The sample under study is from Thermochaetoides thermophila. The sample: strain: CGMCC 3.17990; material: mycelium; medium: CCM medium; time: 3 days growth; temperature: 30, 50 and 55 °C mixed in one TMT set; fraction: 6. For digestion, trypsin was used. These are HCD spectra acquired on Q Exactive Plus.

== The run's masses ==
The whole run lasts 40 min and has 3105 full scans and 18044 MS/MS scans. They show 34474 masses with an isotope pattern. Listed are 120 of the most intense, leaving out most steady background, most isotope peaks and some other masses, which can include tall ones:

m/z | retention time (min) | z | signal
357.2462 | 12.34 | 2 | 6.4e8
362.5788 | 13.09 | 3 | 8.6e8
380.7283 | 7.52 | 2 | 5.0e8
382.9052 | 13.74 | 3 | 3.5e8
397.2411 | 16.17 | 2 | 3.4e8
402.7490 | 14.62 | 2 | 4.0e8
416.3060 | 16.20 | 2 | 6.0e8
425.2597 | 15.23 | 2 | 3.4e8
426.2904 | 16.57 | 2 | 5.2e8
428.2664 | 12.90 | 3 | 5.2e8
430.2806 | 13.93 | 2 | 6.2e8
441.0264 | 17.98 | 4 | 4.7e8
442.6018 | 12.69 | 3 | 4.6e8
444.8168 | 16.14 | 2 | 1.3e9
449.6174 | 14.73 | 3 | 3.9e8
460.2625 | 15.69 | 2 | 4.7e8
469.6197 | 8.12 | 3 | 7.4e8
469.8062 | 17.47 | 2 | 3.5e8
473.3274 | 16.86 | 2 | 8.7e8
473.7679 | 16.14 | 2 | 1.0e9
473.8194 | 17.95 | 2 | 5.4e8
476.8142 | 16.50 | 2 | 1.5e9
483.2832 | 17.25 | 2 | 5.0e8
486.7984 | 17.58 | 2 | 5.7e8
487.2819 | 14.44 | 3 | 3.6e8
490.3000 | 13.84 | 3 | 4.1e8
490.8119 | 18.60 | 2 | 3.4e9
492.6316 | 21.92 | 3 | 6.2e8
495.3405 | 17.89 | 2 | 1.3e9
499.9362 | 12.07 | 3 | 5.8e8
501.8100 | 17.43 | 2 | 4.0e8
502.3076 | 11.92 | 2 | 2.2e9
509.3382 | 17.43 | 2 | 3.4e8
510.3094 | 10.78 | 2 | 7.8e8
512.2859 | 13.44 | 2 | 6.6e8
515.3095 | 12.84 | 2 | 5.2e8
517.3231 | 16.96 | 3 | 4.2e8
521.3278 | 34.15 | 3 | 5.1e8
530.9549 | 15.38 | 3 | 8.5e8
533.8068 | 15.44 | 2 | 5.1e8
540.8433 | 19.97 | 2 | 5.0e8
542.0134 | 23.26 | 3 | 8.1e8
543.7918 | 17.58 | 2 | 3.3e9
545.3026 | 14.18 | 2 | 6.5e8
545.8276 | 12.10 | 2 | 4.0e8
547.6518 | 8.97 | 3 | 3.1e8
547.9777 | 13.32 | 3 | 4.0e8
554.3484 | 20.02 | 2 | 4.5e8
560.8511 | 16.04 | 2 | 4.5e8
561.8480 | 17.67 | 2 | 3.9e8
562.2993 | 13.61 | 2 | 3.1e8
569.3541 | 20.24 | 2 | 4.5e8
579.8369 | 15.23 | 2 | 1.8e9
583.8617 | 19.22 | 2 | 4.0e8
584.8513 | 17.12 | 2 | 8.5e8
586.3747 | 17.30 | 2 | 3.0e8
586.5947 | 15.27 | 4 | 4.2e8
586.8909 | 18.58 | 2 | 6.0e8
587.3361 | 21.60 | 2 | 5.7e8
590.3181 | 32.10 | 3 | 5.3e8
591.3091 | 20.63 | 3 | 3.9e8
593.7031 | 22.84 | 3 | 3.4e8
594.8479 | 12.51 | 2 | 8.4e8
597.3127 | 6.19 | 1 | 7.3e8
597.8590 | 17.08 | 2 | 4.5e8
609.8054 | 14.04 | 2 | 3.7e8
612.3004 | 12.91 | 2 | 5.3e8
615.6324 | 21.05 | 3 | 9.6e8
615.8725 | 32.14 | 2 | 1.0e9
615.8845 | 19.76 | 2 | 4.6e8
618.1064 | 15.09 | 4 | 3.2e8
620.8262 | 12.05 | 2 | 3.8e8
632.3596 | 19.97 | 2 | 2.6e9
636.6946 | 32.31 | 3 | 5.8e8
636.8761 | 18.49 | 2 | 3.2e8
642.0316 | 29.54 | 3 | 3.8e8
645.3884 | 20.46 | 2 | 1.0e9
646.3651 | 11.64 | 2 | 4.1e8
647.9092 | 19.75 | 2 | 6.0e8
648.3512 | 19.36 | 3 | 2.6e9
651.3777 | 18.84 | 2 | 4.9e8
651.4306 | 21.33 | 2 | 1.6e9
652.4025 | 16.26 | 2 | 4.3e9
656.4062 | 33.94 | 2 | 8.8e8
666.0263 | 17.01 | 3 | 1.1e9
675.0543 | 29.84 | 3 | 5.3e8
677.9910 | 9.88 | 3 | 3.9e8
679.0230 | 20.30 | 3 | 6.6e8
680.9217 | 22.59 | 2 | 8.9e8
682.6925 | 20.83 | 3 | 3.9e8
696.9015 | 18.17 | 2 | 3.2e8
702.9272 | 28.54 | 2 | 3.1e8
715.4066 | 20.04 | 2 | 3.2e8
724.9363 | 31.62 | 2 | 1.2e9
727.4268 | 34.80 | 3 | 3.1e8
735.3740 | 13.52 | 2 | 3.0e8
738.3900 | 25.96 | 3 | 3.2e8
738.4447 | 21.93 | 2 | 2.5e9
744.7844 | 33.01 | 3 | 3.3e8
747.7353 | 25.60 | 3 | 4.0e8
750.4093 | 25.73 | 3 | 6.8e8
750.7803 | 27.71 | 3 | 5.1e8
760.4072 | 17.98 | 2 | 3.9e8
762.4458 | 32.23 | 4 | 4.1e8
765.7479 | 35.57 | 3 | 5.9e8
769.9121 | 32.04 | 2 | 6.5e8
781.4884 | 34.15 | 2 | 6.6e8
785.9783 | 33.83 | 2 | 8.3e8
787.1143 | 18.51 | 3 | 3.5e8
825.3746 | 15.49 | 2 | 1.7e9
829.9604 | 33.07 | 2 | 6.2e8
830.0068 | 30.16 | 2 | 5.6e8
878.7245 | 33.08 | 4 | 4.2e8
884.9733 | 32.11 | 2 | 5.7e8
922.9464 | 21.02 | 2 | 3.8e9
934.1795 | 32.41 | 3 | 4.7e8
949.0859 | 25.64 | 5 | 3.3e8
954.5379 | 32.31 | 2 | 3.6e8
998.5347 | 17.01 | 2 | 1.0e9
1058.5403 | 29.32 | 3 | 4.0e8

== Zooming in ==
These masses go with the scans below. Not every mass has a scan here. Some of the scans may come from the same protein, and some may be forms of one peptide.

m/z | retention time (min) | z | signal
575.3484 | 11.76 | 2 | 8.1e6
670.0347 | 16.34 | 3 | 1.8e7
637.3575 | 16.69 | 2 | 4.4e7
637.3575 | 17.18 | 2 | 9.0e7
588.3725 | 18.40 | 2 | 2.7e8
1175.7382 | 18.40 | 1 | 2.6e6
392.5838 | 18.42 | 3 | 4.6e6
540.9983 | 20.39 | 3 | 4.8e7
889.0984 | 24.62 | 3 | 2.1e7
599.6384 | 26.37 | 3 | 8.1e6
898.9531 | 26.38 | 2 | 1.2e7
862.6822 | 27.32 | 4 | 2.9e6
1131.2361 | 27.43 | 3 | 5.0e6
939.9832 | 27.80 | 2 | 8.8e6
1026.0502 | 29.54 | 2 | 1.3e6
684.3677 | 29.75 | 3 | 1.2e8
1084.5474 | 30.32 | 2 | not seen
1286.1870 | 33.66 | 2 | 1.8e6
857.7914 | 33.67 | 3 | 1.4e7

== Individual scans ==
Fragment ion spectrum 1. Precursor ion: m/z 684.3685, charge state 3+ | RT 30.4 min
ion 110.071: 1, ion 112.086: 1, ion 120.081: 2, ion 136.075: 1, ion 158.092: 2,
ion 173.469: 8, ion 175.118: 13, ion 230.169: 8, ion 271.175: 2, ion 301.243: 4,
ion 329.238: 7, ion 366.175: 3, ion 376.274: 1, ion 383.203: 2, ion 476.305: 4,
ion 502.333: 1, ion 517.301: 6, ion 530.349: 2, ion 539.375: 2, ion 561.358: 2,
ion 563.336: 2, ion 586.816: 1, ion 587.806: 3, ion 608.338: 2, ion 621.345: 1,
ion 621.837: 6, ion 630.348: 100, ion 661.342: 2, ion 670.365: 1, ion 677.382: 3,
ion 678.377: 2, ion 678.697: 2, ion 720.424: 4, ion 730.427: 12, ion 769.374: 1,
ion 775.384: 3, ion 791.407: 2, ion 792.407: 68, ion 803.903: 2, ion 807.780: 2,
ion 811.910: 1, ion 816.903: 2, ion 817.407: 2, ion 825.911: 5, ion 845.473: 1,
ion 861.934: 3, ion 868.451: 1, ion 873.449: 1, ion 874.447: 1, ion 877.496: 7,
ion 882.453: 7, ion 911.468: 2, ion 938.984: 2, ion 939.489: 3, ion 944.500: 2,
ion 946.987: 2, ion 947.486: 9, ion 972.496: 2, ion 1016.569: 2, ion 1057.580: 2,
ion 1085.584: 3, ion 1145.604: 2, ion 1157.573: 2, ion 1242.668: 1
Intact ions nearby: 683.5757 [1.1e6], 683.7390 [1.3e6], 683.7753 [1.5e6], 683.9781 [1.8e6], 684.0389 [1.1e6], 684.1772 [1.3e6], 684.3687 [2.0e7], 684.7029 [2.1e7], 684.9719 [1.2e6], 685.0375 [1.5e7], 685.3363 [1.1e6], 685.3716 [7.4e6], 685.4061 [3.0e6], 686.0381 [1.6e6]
Candidates, best first:
1) (tmt)-VFSNDPERFPMTLLR (secure)
From: Probable alpha/beta-glucosidase agdC (CTHT_0050770, G0SD45, Chaetomium thermophilum)
What each peak is: [(112.086, "immonium R-NH3"), (120.081, "immonium F"), (158.092, "y1-NH3"), (175.118, "y1"), (230.169, "cleaved tag"), (271.175, "y2-NH3"), (301.243, "a1"), (329.238, "b1"), (383.203, "int(PER)"), (476.305, "b2"), (502.333, "y4"), (517.301, "y8++"), (563.336, "b3"), (587.806, "b8++"), (621.345, "y10-H2O++"), (621.837, "y10-NH3++"), (630.348, "y10++"), (661.342, "b9++"), (677.382, "b4"), (678.697, "precursor-NH3+++"), (730.427, "y6"), (775.384, "b11++"), (792.407, "b5"), (816.903, "b12-H2O++"), (817.407, "b12-H2O++ iso1"), (825.911, "b12++"), (861.934, "y14++"), (873.449, "b13-H2O++"), (877.496, "y7"), (882.453, "b13++"), (938.984, "b14++"), (939.489, "b14++ iso1"), (1016.569, "y8-NH3"), (1145.604, "y9-NH3"), (1157.573, "b8-NH3"), (1242.668, "y10-NH3")]

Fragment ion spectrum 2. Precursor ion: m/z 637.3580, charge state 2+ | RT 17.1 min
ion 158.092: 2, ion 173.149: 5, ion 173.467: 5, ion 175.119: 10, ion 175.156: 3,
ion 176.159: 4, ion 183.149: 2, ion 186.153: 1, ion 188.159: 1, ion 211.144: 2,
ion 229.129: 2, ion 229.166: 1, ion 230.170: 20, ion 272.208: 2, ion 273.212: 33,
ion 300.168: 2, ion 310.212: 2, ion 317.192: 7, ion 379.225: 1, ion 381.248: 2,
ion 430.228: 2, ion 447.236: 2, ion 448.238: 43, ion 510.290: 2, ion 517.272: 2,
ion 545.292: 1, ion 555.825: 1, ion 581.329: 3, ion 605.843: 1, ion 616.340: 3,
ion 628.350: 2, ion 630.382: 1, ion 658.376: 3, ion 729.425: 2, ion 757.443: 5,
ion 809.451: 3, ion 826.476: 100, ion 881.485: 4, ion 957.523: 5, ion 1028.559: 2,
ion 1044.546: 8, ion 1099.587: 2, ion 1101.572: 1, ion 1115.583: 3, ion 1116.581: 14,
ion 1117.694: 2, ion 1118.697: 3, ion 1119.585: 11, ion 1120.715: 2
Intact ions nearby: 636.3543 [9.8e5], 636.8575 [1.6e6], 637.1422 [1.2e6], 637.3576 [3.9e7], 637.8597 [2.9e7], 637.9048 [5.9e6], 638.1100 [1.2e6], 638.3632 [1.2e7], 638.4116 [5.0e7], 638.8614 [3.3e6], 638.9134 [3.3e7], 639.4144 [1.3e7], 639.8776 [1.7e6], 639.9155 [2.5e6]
Candidates, best first:
1) (tmt)-W(diox)PIVAEAAR (probable)
From: Probable alpha/beta-glucosidase agdC (CTHT_0050770, G0SD45, Chaetomium thermophilum)
What each peak is: [(158.092, "y1-NH3"), (175.119, "y1"), (183.149, "int(PI-CO)"), (211.144, "int(PI)"), (229.129, "y2-NH3"), (230.170, "cleaved tag"), (300.168, "y3-NH3"), (310.212, "int(PIV)"), (317.192, "y3"), (381.248, "int(PIVA)"), (448.238, "b1"), (510.290, "int(PIVAE)"), (517.272, "y5"), (545.292, "b2"), (581.329, "int(PIVAEA)"), (616.340, "y6"), (628.350, "precursor-H2O++"), (630.382, "a3"), (658.376, "b3"), (729.425, "y7"), (757.443, "b4"), (809.451, "y8-NH3"), (826.476, "y8"), (957.523, "b6"), (1028.559, "b7"), (1099.587, "b8")]

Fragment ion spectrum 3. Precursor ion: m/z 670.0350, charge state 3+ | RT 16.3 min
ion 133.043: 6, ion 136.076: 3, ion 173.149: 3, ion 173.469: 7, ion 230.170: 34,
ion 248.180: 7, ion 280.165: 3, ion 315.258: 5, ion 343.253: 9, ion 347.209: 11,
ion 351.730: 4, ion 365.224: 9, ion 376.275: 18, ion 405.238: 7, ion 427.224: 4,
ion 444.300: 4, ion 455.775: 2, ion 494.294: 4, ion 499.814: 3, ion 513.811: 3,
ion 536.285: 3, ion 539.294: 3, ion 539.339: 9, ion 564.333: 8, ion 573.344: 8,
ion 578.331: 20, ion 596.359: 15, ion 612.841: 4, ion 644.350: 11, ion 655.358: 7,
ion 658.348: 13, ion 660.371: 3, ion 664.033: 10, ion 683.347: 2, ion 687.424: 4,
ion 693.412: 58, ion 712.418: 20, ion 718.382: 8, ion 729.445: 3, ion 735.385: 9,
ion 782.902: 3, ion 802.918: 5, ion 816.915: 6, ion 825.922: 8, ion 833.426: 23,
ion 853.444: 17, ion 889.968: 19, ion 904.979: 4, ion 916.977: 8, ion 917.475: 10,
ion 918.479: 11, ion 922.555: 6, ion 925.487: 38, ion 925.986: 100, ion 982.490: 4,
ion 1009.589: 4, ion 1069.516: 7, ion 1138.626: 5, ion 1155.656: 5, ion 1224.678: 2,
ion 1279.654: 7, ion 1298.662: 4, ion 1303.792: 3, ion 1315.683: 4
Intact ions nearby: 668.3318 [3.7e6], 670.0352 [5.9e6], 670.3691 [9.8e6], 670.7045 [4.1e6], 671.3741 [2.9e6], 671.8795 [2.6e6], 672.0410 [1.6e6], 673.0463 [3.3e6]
Candidates, best first:
1) (tmt)-ITERPLSEC(cam)PGYK(tmt) (secure)
From: Probable alpha/beta-glucosidase agdC (CTHT_0050770, G0SD45, Chaetomium thermophilum)
What each peak is: [(133.043, "immonium C(cam)"), (136.076, "immonium Y"), (230.170, "cleaved tag"), (315.258, "a1"), (343.253, "b1"), (347.209, "y4++"), (365.224, "b4++"), (376.275, "y1"), (405.238, "b5-NH3++"), (427.224, "y5++"), (444.300, "b2"), (513.811, "b7++"), (539.339, "y2"), (573.344, "b3"), (578.331, "b8++"), (596.359, "y3"), (658.348, "b9++"), (664.033, "precursor-H2O+++"), (693.412, "y4"), (712.418, "b4-NH3"), (718.382, "y10++"), (729.445, "b4"), (735.385, "b11++"), (782.902, "y11++"), (816.915, "b12++"), (833.426, "y12++"), (853.444, "y5"), (922.555, "b6-NH3"), (982.490, "y6"), (1009.589, "b7-NH3"), (1069.516, "y7"), (1138.626, "b8-NH3"), (1155.656, "b8"), (1279.654, "y9"), (1298.662, "b9-NH3"), (1315.683, "b9")]

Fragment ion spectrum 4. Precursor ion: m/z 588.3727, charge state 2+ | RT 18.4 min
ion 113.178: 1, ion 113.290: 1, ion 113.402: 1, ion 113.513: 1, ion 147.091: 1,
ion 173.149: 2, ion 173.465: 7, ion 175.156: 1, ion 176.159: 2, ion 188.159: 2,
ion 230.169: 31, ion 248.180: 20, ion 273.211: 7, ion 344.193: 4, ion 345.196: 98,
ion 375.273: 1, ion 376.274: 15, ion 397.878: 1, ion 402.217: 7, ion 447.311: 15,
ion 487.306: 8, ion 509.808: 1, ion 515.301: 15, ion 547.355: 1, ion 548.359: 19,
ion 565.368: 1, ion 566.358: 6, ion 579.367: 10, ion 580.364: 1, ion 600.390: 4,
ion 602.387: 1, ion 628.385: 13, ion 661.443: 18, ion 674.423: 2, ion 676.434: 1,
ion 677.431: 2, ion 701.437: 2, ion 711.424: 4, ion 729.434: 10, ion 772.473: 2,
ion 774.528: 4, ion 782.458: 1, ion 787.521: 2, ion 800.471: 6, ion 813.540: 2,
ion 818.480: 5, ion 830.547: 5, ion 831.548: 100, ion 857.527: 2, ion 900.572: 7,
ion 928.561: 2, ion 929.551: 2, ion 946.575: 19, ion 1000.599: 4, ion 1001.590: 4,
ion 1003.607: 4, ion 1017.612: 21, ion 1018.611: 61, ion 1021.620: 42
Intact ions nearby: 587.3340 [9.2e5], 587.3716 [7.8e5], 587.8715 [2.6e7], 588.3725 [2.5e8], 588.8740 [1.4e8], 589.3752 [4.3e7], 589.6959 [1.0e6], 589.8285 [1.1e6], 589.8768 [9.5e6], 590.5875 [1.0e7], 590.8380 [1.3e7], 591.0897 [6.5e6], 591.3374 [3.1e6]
Candidates, best first:
1) (tmt)-N(deam)GILTAK(tmt) (secure)
From: Probable alpha/beta-glucosidase agdC (CTHT_0050770, G0SD45, Chaetomium thermophilum)
What each peak is: [(230.169, "cleaved tag"), (345.196, "b1"), (376.274, "y1"), (402.217, "b2"), (447.311, "y2"), (487.306, "a3"), (515.301, "b3"), (548.359, "y3"), (579.367, "precursor-H2O++"), (600.390, "a4"), (628.385, "b4"), (661.443, "y4"), (701.437, "a5"), (711.424, "b5-H2O"), (729.434, "b5"), (772.473, "a6"), (774.528, "y5"), (782.458, "b6-H2O"), (800.471, "b6"), (813.540, "y6-H2O"), (831.548, "y6")]

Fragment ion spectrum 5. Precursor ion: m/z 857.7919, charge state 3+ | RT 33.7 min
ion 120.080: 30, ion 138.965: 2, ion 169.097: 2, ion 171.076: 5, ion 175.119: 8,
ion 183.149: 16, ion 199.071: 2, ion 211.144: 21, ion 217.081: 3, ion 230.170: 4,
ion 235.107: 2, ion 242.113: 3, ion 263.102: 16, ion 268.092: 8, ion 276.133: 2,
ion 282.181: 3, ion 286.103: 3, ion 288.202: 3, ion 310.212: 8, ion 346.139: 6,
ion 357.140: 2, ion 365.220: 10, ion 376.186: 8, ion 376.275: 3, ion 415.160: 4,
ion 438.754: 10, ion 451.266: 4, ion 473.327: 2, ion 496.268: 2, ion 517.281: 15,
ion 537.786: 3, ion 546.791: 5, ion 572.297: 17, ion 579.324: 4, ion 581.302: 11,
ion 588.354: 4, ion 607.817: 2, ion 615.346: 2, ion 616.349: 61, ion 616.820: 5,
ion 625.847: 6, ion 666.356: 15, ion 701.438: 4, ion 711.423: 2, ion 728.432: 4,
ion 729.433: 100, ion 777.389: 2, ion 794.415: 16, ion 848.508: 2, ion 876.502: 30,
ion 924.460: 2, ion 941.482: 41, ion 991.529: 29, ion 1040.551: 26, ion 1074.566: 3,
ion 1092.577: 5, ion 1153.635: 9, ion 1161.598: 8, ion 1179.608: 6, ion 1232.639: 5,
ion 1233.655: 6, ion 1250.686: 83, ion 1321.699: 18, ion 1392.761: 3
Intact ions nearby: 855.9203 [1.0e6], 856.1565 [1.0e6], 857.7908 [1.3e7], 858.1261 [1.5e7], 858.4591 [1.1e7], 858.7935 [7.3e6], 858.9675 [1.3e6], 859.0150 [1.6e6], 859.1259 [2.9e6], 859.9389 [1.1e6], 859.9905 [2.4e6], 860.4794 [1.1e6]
Candidates, best first:
1) (tmt)-TGEVLFDTSAAPLVFQSQYLR (secure)
From: Probable alpha/beta-glucosidase agdC (CTHT_0050770, G0SD45, Chaetomium thermophilum)
What each peak is: [(120.080, "immonium F"), (169.097, "int(AP)"), (175.119, "y1"), (183.149, "int(PL-CO)"), (199.071, "int(DT-H2O)"), (211.144, "int(PL)"), (217.081, "int(DT)"), (230.170, "cleaved tag"), (235.107, "int(FD-CO)"), (263.102, "int(FD)"), (276.133, "int(FQ)"), (282.181, "int(APL)"), (288.202, "y2"), (310.212, "int(PLV)"), (376.186, "int(LFD)"), (451.266, "y3"), (517.281, "b3"), (579.324, "y4"), (588.354, "a4"), (616.349, "b4"), (625.847, "y10++"), (666.356, "y5"), (701.438, "a5"), (711.423, "b5-H2O"), (729.433, "b5"), (777.389, "y6-NH3"), (794.415, "y6"), (848.508, "a6"), (876.502, "b6"), (924.460, "y7-NH3"), (941.482, "y7"), (991.529, "b7"), (1040.551, "y8"), (1074.566, "b8-H2O"), (1092.577, "b8"), (1153.635, "y9"), (1161.598, "b9-H2O"), (1179.608, "b9"), (1232.639, "b10-H2O"), (1233.655, "y10-NH3"), (1250.686, "y10"), (1392.761, "y12")]

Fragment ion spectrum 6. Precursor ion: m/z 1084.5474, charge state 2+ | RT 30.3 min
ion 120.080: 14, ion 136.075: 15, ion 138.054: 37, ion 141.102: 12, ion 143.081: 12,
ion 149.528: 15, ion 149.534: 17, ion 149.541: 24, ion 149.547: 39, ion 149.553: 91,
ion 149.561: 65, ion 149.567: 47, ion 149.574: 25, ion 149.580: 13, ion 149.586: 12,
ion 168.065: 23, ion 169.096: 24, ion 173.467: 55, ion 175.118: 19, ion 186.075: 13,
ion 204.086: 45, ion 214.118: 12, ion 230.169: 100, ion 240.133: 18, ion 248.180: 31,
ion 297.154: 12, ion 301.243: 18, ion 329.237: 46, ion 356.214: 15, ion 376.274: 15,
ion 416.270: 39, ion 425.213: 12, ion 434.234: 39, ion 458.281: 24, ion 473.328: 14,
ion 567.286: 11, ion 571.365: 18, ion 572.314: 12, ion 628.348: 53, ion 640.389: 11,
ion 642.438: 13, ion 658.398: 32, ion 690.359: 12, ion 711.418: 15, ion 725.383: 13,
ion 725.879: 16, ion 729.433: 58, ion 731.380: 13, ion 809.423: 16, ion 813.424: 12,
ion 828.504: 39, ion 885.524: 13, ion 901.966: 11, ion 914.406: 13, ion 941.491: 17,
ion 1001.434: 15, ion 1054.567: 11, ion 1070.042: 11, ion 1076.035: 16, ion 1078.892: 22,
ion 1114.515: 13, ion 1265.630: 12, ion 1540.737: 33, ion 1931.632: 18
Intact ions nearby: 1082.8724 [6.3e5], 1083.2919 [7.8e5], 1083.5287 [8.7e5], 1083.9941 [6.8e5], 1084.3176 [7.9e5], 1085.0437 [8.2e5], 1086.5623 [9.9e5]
Candidates, best first:
1) (tmt)-VSPDGQQLLSYAMDSTAR (secure)
From: Anaphase-promoting complex subunit 4-like WD40 domain-containing protein (CTHT_0047230, G0S9U7, Chaetomium thermophilum)
What each peak is: [(136.075, "immonium Y"), (175.118, "y1"), (230.169, "cleaved tag"), (301.243, "a1"), (329.237, "b1"), (416.270, "b2"), (434.234, "y4"), (628.348, "b4"), (813.424, "b6"), (914.406, "y8"), (941.491, "b7"), (1001.434, "y9"), (1054.567, "b8"), (1076.035, "precursor-NH3++"), (1114.515, "y10"), (1540.737, "y14")]

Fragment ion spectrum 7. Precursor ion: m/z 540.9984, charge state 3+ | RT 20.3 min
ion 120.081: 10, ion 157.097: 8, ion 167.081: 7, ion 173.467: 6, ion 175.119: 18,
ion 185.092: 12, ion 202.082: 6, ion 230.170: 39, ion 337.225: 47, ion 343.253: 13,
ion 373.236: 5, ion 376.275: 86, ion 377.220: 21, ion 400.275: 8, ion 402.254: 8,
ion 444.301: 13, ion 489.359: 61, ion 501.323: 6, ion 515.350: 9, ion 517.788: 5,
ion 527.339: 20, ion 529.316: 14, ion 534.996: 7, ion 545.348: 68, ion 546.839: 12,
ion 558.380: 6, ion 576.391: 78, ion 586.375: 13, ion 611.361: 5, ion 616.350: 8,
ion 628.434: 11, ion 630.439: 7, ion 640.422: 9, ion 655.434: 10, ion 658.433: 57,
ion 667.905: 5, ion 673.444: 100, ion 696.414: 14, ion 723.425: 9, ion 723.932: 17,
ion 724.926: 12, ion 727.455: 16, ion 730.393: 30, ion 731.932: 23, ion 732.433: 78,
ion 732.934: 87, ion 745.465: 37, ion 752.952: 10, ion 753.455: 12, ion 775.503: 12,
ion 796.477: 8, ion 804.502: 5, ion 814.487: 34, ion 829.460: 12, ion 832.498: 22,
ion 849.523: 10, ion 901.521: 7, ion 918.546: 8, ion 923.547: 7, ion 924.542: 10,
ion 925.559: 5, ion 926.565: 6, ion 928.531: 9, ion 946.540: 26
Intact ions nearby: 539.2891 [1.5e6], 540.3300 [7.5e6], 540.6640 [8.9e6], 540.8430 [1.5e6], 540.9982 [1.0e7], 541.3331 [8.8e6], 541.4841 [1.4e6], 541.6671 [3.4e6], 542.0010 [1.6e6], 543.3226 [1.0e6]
Candidates, best first:
1) (tmt)-GIESNVFLK(tmt)R (probable)
From: Probable alpha/beta-glucosidase agdC (CTHT_0050770, G0SD45, Chaetomium thermophilum)
What each peak is: [(120.081, "immonium F"), (175.119, "y1"), (230.170, "cleaved tag"), (400.275, "b2"), (501.323, "a3"), (515.350, "y2-NH3"), (529.316, "b3"), (534.996, "precursor-H2O+++"), (546.839, "y7++"), (611.361, "y8++"), (616.350, "b4"), (628.434, "y3-NH3"), (667.905, "y9++"), (723.932, "b9++"), (730.393, "b5"), (775.503, "y4-NH3"), (829.460, "b6")]

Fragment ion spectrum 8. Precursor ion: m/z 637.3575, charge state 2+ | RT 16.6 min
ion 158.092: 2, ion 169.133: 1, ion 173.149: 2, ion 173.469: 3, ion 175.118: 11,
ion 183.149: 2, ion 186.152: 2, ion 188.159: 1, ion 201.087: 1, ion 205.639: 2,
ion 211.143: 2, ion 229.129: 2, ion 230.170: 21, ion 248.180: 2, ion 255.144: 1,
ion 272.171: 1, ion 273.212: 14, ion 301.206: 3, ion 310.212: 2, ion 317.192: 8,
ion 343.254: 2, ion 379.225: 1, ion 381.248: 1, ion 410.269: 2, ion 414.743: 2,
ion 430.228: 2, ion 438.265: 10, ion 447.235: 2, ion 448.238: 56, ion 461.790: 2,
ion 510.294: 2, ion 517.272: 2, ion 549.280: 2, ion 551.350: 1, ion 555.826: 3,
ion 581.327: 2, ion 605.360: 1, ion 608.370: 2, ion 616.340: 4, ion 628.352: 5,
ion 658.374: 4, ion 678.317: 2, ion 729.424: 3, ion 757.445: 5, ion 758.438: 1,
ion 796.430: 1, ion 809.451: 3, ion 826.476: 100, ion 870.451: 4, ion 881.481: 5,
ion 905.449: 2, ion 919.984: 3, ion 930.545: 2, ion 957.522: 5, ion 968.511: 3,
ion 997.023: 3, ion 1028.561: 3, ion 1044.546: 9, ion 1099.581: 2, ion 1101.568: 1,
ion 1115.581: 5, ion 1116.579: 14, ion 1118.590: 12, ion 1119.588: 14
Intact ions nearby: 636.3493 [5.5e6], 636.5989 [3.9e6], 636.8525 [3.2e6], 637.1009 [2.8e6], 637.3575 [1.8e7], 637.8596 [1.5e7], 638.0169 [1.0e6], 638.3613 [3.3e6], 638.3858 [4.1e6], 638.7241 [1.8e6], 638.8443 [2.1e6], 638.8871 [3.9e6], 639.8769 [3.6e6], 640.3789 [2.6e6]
Same precursor as scan 2. The peaks in common include scan 2's b6, b7, y1, y3, y5, y6, y7 and y8.
Candidates, best first:
1) (tmt)-W(diox)PIVAEAAR (probable)
From: Probable alpha/beta-glucosidase agdC (CTHT_0050770, G0SD45, Chaetomium thermophilum)
What each peak is: [(158.092, "y1-NH3"), (175.118, "y1"), (183.149, "int(PI-CO)"), (201.087, "int(AE)"), (211.143, "int(PI)"), (229.129, "y2-NH3"), (230.170, "cleaved tag"), (310.212, "int(PIV)"), (317.192, "y3"), (381.248, "int(PIVA)"), (448.238, "b1"), (510.294, "int(PIVAE)"), (517.272, "y5"), (581.327, "int(PIVAEA)"), (616.340, "y6"), (628.352, "precursor-H2O++"), (658.374, "b3"), (729.424, "y7"), (757.445, "b4"), (809.451, "y8-NH3"), (826.476, "y8"), (957.522, "b6"), (1028.561, "b7")]

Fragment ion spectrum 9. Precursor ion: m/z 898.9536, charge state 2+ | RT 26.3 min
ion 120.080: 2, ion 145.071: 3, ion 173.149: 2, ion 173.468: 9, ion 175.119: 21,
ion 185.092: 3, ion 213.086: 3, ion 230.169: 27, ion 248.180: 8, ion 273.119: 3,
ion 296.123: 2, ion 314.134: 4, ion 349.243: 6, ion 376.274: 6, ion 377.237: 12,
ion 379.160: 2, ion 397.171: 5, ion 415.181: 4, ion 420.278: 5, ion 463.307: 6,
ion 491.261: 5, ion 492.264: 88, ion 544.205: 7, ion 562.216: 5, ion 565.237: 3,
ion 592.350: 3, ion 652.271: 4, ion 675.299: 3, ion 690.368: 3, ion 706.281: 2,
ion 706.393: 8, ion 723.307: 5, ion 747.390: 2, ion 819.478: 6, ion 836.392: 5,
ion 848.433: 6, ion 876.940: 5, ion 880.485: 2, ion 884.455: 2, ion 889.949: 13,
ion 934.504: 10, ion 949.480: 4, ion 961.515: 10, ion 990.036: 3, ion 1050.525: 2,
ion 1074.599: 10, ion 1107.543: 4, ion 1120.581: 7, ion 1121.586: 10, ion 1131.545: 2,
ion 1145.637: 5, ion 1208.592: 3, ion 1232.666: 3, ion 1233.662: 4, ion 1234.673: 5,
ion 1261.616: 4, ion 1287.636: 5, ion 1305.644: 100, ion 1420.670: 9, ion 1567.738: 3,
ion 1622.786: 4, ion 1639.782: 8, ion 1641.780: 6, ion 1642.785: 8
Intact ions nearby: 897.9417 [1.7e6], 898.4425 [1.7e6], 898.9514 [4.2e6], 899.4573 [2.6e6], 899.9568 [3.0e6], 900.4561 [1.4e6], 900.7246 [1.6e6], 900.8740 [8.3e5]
Candidates, best first:
1) (tmt)-FDPTGTLIASGSMDR (secure)
From: Anaphase-promoting complex subunit 4-like WD40 domain-containing protein (CTHT_0047230, G0S9U7, Chaetomium thermophilum)
What each peak is: [(120.080, "immonium F"), (175.119, "y1"), (185.092, "int(DP-CO)"), (213.086, "int(DP)"), (230.169, "cleaved tag"), (273.119, "y2-NH3"), (296.123, "int(DPT-H2O)"), (314.134, "int(DPT)"), (349.243, "a1"), (377.237, "b1"), (492.264, "b2"), (565.237, "y5"), (652.271, "y6"), (690.368, "b4"), (706.281, "y7-NH3"), (723.307, "y7"), (747.390, "b5"), (836.392, "y8"), (848.433, "b6"), (889.949, "precursor-H2O++"), (949.480, "y9"), (961.515, "b7"), (1050.525, "y10"), (1074.599, "b8"), (1107.543, "y11"), (1145.637, "b9"), (1208.592, "y12"), (1232.666, "b10"), (1233.662, "b10 iso1"), (1234.673, "b10 iso2"), (1287.636, "y13-H2O"), (1305.644, "y13"), (1420.670, "y14"), (1622.786, "b14")]

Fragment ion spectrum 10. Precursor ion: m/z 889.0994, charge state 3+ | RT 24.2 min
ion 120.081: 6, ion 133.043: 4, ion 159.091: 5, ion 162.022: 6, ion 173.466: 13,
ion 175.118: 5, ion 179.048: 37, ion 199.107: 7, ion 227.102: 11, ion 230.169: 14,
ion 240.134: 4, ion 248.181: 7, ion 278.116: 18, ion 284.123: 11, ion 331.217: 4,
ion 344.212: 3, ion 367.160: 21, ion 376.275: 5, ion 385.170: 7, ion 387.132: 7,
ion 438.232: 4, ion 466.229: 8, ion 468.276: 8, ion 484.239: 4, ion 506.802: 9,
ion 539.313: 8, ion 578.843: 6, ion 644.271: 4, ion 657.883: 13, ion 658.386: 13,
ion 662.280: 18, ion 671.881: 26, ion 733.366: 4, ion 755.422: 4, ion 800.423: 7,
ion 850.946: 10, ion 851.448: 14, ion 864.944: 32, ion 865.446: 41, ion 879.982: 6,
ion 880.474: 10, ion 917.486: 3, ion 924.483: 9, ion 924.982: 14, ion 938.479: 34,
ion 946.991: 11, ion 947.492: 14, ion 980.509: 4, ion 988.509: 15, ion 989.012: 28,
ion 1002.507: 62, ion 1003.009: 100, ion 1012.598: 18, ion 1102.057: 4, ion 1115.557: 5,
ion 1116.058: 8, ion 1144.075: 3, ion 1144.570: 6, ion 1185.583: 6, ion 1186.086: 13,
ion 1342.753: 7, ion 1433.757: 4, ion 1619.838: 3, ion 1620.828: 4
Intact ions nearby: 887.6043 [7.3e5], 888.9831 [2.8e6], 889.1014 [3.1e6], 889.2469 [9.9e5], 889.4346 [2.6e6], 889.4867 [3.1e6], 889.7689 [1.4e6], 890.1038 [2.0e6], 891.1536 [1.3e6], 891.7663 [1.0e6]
Candidates, best first:
1) (tmt)-THAPRPLPGWPC(cam)EFQPEGTVC(cam) (secure)
From: Probable alpha/beta-glucosidase agdC (CTHT_0050770, G0SD45, Chaetomium thermophilum)
What each peak is: [(120.081, "immonium F"), (133.043, "immonium C(cam)"), (159.091, "immonium W"), (179.048, "y1"), (230.169, "cleaved tag"), (278.116, "y2"), (284.123, "int(PEG)"), (331.217, "b1"), (385.170, "int(PEGT)"), (387.132, "int(PC(cam)E)"), (468.276, "b2"), (484.239, "int(PEGTV)"), (539.313, "b3"), (578.843, "b9++"), (644.271, "y6-H2O"), (662.280, "y6"), (671.881, "b10++"), (800.423, "b12++"), (864.944, "b13++"), (865.446, "b13++ iso1"), (938.479, "b14++"), (1002.507, "b15++"), (1003.009, "b15++ iso1"), (1115.557, "b17++"), (1116.058, "b17++ iso1"), (1144.075, "b18++"), (1144.570, "b18++ iso1"), (1185.583, "b19-H2O++"), (1186.086, "b19-NH3++"), (1342.753, "b10")]

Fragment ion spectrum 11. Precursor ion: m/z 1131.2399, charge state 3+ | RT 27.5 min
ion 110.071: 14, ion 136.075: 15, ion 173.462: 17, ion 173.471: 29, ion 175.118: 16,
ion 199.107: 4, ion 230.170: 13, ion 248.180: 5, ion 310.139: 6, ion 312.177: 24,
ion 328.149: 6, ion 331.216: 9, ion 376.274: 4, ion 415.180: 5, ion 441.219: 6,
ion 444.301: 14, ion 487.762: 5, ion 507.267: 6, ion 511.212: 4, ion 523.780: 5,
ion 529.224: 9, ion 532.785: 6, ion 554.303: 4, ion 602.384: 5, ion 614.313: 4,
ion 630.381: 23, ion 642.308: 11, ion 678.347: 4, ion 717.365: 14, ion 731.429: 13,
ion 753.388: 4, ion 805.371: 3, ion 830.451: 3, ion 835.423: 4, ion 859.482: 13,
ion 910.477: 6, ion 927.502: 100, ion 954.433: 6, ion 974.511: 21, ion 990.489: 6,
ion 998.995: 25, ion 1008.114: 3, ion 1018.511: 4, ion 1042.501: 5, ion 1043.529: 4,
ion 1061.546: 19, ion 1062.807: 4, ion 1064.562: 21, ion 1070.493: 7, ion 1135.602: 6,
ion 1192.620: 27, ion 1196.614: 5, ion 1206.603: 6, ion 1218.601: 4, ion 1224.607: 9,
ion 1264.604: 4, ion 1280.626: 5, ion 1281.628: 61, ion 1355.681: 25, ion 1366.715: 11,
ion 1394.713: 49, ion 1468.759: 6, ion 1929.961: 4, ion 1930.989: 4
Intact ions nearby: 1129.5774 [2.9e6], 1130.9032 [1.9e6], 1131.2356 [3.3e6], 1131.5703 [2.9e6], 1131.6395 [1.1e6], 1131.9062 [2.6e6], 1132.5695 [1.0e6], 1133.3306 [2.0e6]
Candidates, best first:
1) (tmt)-TLWTQDSYGIPTESNLYGAHPIYLEHR picked at isotope +1 (secure)
From: Probable alpha/beta-glucosidase agdC (CTHT_0050770, G0SD45, Chaetomium thermophilum)
What each peak is: [(110.071, "immonium H"), (136.075, "immonium Y"), (175.118, "y1"), (199.107, "int(PT)"), (230.170, "cleaved tag"), (310.139, "int(PTE-H2O)"), (312.177, "y2"), (328.149, "int(PTE)"), (331.216, "b1"), (415.180, "int(PTES)"), (441.219, "y3"), (444.301, "b2"), (523.780, "y8-H2O++"), (529.224, "int(PTESN)"), (532.785, "y8++"), (554.303, "y4"), (602.384, "a3"), (630.381, "b3"), (642.308, "int(PTESNL)"), (678.347, "y11++"), (717.365, "y5"), (731.429, "b4"), (753.388, "int(PIYLEH)"), (830.451, "y6"), (835.423, "y14++"), (859.482, "b5"), (910.477, "y7-NH3"), (927.502, "y7"), (974.511, "b6"), (990.489, "y17-NH3++"), (998.995, "y17++"), (1043.529, "b7-H2O"), (1061.546, "b7"), (1064.562, "y8"), (1135.602, "y9"), (1192.620, "y10"), (1196.614, "a8"), (1206.603, "b8-H2O"), (1224.607, "b8"), (1264.604, "b9-NH3"), (1281.628, "b9"), (1355.681, "y11"), (1366.715, "a10"), (1394.713, "b10"), (1468.759, "y12")]

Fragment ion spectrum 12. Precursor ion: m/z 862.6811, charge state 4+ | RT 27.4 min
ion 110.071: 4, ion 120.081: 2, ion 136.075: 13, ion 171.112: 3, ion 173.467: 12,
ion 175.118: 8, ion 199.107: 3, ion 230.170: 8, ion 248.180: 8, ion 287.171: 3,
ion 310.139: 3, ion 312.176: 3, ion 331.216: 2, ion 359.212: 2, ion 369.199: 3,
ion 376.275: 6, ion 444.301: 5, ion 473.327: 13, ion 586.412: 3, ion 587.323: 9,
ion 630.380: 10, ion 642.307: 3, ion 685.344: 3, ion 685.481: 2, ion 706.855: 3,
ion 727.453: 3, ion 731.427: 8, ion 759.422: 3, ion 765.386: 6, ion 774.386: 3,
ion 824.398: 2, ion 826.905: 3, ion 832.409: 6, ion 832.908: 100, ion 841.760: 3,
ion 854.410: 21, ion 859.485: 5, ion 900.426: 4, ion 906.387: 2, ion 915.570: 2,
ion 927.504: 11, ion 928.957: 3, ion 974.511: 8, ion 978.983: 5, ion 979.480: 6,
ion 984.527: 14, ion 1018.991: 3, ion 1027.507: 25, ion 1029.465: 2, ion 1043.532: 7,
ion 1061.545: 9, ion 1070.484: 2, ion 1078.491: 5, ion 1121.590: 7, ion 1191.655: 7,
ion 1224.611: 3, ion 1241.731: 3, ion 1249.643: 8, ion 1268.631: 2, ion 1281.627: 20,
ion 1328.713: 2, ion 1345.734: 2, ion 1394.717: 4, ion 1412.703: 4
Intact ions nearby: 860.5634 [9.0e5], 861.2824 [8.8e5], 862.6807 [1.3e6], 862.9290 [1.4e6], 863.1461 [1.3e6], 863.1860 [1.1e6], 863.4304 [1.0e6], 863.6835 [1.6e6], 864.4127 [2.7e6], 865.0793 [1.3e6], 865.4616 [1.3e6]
Candidates, best first:
1) (tmt)-TLWTQDSYGIPTESNLYGAHPIYLEH(cam)R (uncertain)
2) (tmt)-TLWTQDSYGIPTESNLYGAHPIYLE(cam)HR (outside chance)
From: Probable alpha/beta-glucosidase agdC (CTHT_0050770, G0SD45, Chaetomium thermophilum), if the peptide is right
What each peak is, taking the likeliest candidate: [(110.071, "immonium H"), (136.075, "immonium Y"), (175.118, "y1"), (230.170, "cleaved tag"), (331.216, "b1"), (369.199, "y2"), (444.301, "b2"), (630.380, "b3"), (642.307, "int(PTESNL)"), (685.344, "y17+++"), (706.855, "y11++"), (731.427, "b4"), (774.386, "y5"), (859.485, "b5"), (974.511, "b6"), (978.983, "y16++"), (979.480, "y16++ iso1"), (984.527, "y7"), (1018.991, "y17-NH3++"), (1027.507, "y17++"), (1043.532, "b7-H2O"), (1061.545, "b7"), (1121.590, "y8"), (1224.611, "b8"), (1249.643, "y10"), (1281.627, "b9"), (1394.717, "b10"), (1412.703, "y11")]

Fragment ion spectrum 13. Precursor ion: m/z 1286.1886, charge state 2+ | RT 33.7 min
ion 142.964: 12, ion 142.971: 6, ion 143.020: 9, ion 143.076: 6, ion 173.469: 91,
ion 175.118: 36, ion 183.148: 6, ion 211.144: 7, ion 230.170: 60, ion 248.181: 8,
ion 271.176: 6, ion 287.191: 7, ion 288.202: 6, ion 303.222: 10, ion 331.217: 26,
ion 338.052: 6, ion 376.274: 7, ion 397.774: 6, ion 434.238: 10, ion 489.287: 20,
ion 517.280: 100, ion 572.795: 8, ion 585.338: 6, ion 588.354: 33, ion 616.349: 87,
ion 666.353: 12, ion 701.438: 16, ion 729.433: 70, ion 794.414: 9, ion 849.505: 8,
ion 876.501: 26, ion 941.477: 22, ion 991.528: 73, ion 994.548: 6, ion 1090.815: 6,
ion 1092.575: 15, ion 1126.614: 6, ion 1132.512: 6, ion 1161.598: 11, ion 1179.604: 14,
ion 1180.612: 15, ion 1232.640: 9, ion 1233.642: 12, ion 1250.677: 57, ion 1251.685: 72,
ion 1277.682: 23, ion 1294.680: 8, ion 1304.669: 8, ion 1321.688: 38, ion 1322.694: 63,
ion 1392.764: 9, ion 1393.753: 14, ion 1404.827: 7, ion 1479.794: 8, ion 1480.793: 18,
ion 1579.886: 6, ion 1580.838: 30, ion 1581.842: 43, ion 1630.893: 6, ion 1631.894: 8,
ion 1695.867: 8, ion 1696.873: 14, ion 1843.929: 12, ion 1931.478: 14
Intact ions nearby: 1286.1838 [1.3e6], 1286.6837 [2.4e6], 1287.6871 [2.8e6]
The same neutral mass as scan 5, in a different charge state and at about the same time. The peaks in common include scan 5's b9, y1, y2, y5, y6, y7, y10 and y12.
Candidates, best first:
1) (tmt)-TGEVLFDTSAAPLVFQSQYLR (secure)
From: Probable alpha/beta-glucosidase agdC (CTHT_0050770, G0SD45, Chaetomium thermophilum)
What each peak is: [(175.118, "y1"), (183.148, "int(PL-CO)"), (211.144, "int(PL)"), (230.170, "cleaved tag"), (271.176, "y2-NH3"), (288.202, "y2"), (303.222, "a1"), (331.217, "b1"), (434.238, "y3-NH3"), (489.287, "a3"), (517.280, "b3"), (585.338, "int(PLVFQ)"), (588.354, "a4"), (616.349, "b4"), (666.353, "y5"), (701.438, "a5"), (729.433, "b5"), (794.414, "y6"), (876.501, "b6"), (941.477, "y7"), (991.528, "b7"), (1092.575, "b8"), (1161.598, "b9-H2O"), (1179.604, "b9"), (1180.612, "b9 iso1"), (1232.640, "b10-H2O"), (1233.642, "b10-H2O iso1"), (1250.677, "y10"), (1251.685, "y10 iso1"), (1321.688, "b11"), (1392.764, "y12"), (1479.794, "y13"), (1580.838, "y14"), (1581.842, "y14 iso1"), (1630.893, "b14"), (1631.894, "b14 iso1"), (1695.867, "y15"), (1696.873, "y15 iso1")]

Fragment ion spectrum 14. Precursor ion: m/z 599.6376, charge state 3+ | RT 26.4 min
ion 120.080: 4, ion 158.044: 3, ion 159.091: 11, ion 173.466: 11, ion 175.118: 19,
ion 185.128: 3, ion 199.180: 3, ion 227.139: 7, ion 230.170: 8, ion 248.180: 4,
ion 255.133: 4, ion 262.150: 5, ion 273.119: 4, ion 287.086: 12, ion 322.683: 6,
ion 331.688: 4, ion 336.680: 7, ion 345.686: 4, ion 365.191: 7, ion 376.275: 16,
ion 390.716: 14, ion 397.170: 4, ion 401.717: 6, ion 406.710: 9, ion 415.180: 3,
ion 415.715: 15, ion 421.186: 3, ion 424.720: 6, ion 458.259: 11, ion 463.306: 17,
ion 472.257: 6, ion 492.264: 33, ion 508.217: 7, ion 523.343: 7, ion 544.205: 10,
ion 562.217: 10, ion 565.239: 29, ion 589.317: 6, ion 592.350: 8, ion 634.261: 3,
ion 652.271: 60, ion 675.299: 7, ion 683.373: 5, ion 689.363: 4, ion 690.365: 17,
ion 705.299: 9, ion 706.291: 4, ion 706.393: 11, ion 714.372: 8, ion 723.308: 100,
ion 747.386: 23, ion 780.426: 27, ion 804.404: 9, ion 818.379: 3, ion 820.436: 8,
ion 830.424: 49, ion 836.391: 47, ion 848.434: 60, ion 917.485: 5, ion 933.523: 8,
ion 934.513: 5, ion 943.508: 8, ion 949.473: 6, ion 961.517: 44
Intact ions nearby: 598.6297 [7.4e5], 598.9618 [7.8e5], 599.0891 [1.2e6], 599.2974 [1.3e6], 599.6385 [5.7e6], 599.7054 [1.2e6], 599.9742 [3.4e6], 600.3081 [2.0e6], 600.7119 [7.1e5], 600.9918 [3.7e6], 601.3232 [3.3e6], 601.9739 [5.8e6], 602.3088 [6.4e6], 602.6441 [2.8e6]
Same neutral mass as scan 9, in a different charge state and at about the same time. Recurring here: that scan's b6, b7, y1, y5, y6, y7, y8 and y9.
Candidates, best first:
1) (tmt)-FDPTGTLIASGSMDR (secure)
From: Anaphase-promoting complex subunit 4-like WD40 domain-containing protein (CTHT_0047230, G0S9U7, Chaetomium thermophilum)
What each peak is: [(120.080, "immonium F"), (175.118, "y1"), (185.128, "int(IA)"), (230.170, "cleaved tag"), (273.119, "y2-NH3"), (421.186, "y3"), (492.264, "b2"), (508.217, "y4"), (565.239, "y5"), (589.317, "b3"), (634.261, "y6-H2O"), (652.271, "y6"), (690.365, "b4"), (705.299, "y7-H2O"), (723.308, "y7"), (747.386, "b5"), (818.379, "y8-H2O"), (820.436, "a6"), (830.424, "b6-H2O"), (836.391, "y8"), (848.434, "b6"), (933.523, "a7"), (943.508, "b7-H2O"), (949.473, "y9"), (961.517, "b7")]

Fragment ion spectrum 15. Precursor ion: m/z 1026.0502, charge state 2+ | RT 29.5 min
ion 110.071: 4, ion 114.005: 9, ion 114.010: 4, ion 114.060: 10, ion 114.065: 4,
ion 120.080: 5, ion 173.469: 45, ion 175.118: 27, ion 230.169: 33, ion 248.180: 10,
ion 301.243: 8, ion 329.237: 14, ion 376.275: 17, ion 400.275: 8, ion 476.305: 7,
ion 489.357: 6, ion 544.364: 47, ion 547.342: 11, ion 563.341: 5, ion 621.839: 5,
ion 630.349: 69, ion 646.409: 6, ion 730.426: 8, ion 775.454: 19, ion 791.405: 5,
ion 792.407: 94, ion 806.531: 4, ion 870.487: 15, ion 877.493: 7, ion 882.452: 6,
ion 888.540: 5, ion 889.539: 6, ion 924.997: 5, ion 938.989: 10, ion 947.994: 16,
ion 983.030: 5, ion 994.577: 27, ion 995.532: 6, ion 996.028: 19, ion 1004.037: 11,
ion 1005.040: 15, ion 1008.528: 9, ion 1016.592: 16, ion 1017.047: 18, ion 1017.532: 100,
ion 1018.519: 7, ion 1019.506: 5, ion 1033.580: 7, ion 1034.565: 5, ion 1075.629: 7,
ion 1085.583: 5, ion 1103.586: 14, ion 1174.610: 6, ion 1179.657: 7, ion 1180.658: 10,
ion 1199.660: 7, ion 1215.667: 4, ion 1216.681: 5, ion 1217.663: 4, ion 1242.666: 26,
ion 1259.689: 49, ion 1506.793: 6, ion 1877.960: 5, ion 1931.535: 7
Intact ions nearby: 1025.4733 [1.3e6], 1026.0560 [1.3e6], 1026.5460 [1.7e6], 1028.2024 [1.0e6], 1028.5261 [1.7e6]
The same neutral mass as scan 1, in a different charge state. Recurring here: scan 1's b3, b5, b13++, b14++, y1, y6, y7 and y10++.
Candidates, best first:
1) (tmt)-VFSNDPERFPMTLLR (secure)
From: Probable alpha/beta-glucosidase agdC (CTHT_0050770, G0SD45, Chaetomium thermophilum)
What each peak is: [(120.080, "immonium F"), (175.118, "y1"), (230.169, "cleaved tag"), (301.243, "a1"), (329.237, "b1"), (476.305, "b2"), (563.341, "b3"), (621.839, "y10-NH3++"), (630.349, "y10++"), (730.426, "y6"), (792.407, "b5"), (877.493, "y7"), (882.452, "b13++"), (938.989, "b14++"), (1017.047, "precursor-H2O++"), (1017.532, "precursor-NH3++"), (1174.610, "b8"), (1242.666, "y10-NH3"), (1259.689, "y10")]

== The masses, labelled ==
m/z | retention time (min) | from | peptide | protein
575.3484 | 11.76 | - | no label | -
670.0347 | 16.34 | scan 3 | (tmt)-ITERPLSEC(cam)PGYK(tmt) | Probable alpha/beta-glucosidase agdC (G0SD45)
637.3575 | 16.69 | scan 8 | (tmt)-W(diox)PIVAEAAR | Probable alpha/beta-glucosidase agdC (G0SD45)
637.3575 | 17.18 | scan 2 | (tmt)-W(diox)PIVAEAAR | Probable alpha/beta-glucosidase agdC (G0SD45)
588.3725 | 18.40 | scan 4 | (tmt)-N(deam)GILTAK(tmt) | Probable alpha/beta-glucosidase agdC (G0SD45)
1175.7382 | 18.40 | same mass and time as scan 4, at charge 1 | (tmt)-N(deam)GILTAK(tmt) | Probable alpha/beta-glucosidase agdC (G0SD45)
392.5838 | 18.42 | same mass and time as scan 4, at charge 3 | (tmt)-N(deam)GILTAK(tmt) | Probable alpha/beta-glucosidase agdC (G0SD45)
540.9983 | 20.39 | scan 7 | (tmt)-GIESNVFLK(tmt)R | Probable alpha/beta-glucosidase agdC (G0SD45)
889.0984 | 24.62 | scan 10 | (tmt)-THAPRPLPGWPC(cam)EFQPEGTVC(cam) | Probable alpha/beta-glucosidase agdC (G0SD45)
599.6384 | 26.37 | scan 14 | (tmt)-FDPTGTLIASGSMDR | Anaphase-promoting complex subunit 4-like WD40 domain-containing protein (G0S9U7)
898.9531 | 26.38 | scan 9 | (tmt)-FDPTGTLIASGSMDR | Anaphase-promoting complex subunit 4-like WD40 domain-containing protein (G0S9U7)
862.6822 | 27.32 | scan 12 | (tmt)-TLWTQDSYGIPTESNLYGAHPIYLEH(cam)R (uncertain) | Probable alpha/beta-glucosidase agdC (G0SD45), if the peptide is right
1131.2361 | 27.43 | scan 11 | (tmt)-TLWTQDSYGIPTESNLYGAHPIYLEHR picked at isotope +1 | Probable alpha/beta-glucosidase agdC (G0SD45)
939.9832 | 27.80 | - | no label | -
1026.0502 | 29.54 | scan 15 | (tmt)-VFSNDPERFPMTLLR | Probable alpha/beta-glucosidase agdC (G0SD45)
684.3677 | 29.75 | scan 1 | (tmt)-VFSNDPERFPMTLLR | Probable alpha/beta-glucosidase agdC (G0SD45)
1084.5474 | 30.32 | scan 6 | (tmt)-VSPDGQQLLSYAMDSTAR | Anaphase-promoting complex subunit 4-like WD40 domain-containing protein (G0S9U7)
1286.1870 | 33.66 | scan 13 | (tmt)-TGEVLFDTSAAPLVFQSQYLR | Probable alpha/beta-glucosidase agdC (G0SD45)
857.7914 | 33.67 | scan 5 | (tmt)-TGEVLFDTSAAPLVFQSQYLR | Probable alpha/beta-glucosidase agdC (G0SD45)

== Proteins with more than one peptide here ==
- Scans 1, 2, 3, 4, 5, 7, 8, 10, 11, 13 and 15: 8 peptides of Probable alpha/beta-glucosidase agdC (CTHT_0050770, G0SD45, Chaetomium thermophilum). These scans cover residues 32-44, 140-160, 191-217, 330-344, 376-385, 468-488, 693-701 and 869-875 of its 926 residues. Scan 12 may belong here too.
- Scans 6, 9 and 14: 2 peptides of Anaphase-promoting complex subunit 4-like WD40 domain-containing protein (CTHT_0047230, G0S9U7, Chaetomium thermophilum). These scans cover residues 68-82 and 237-254 of its 352 residues.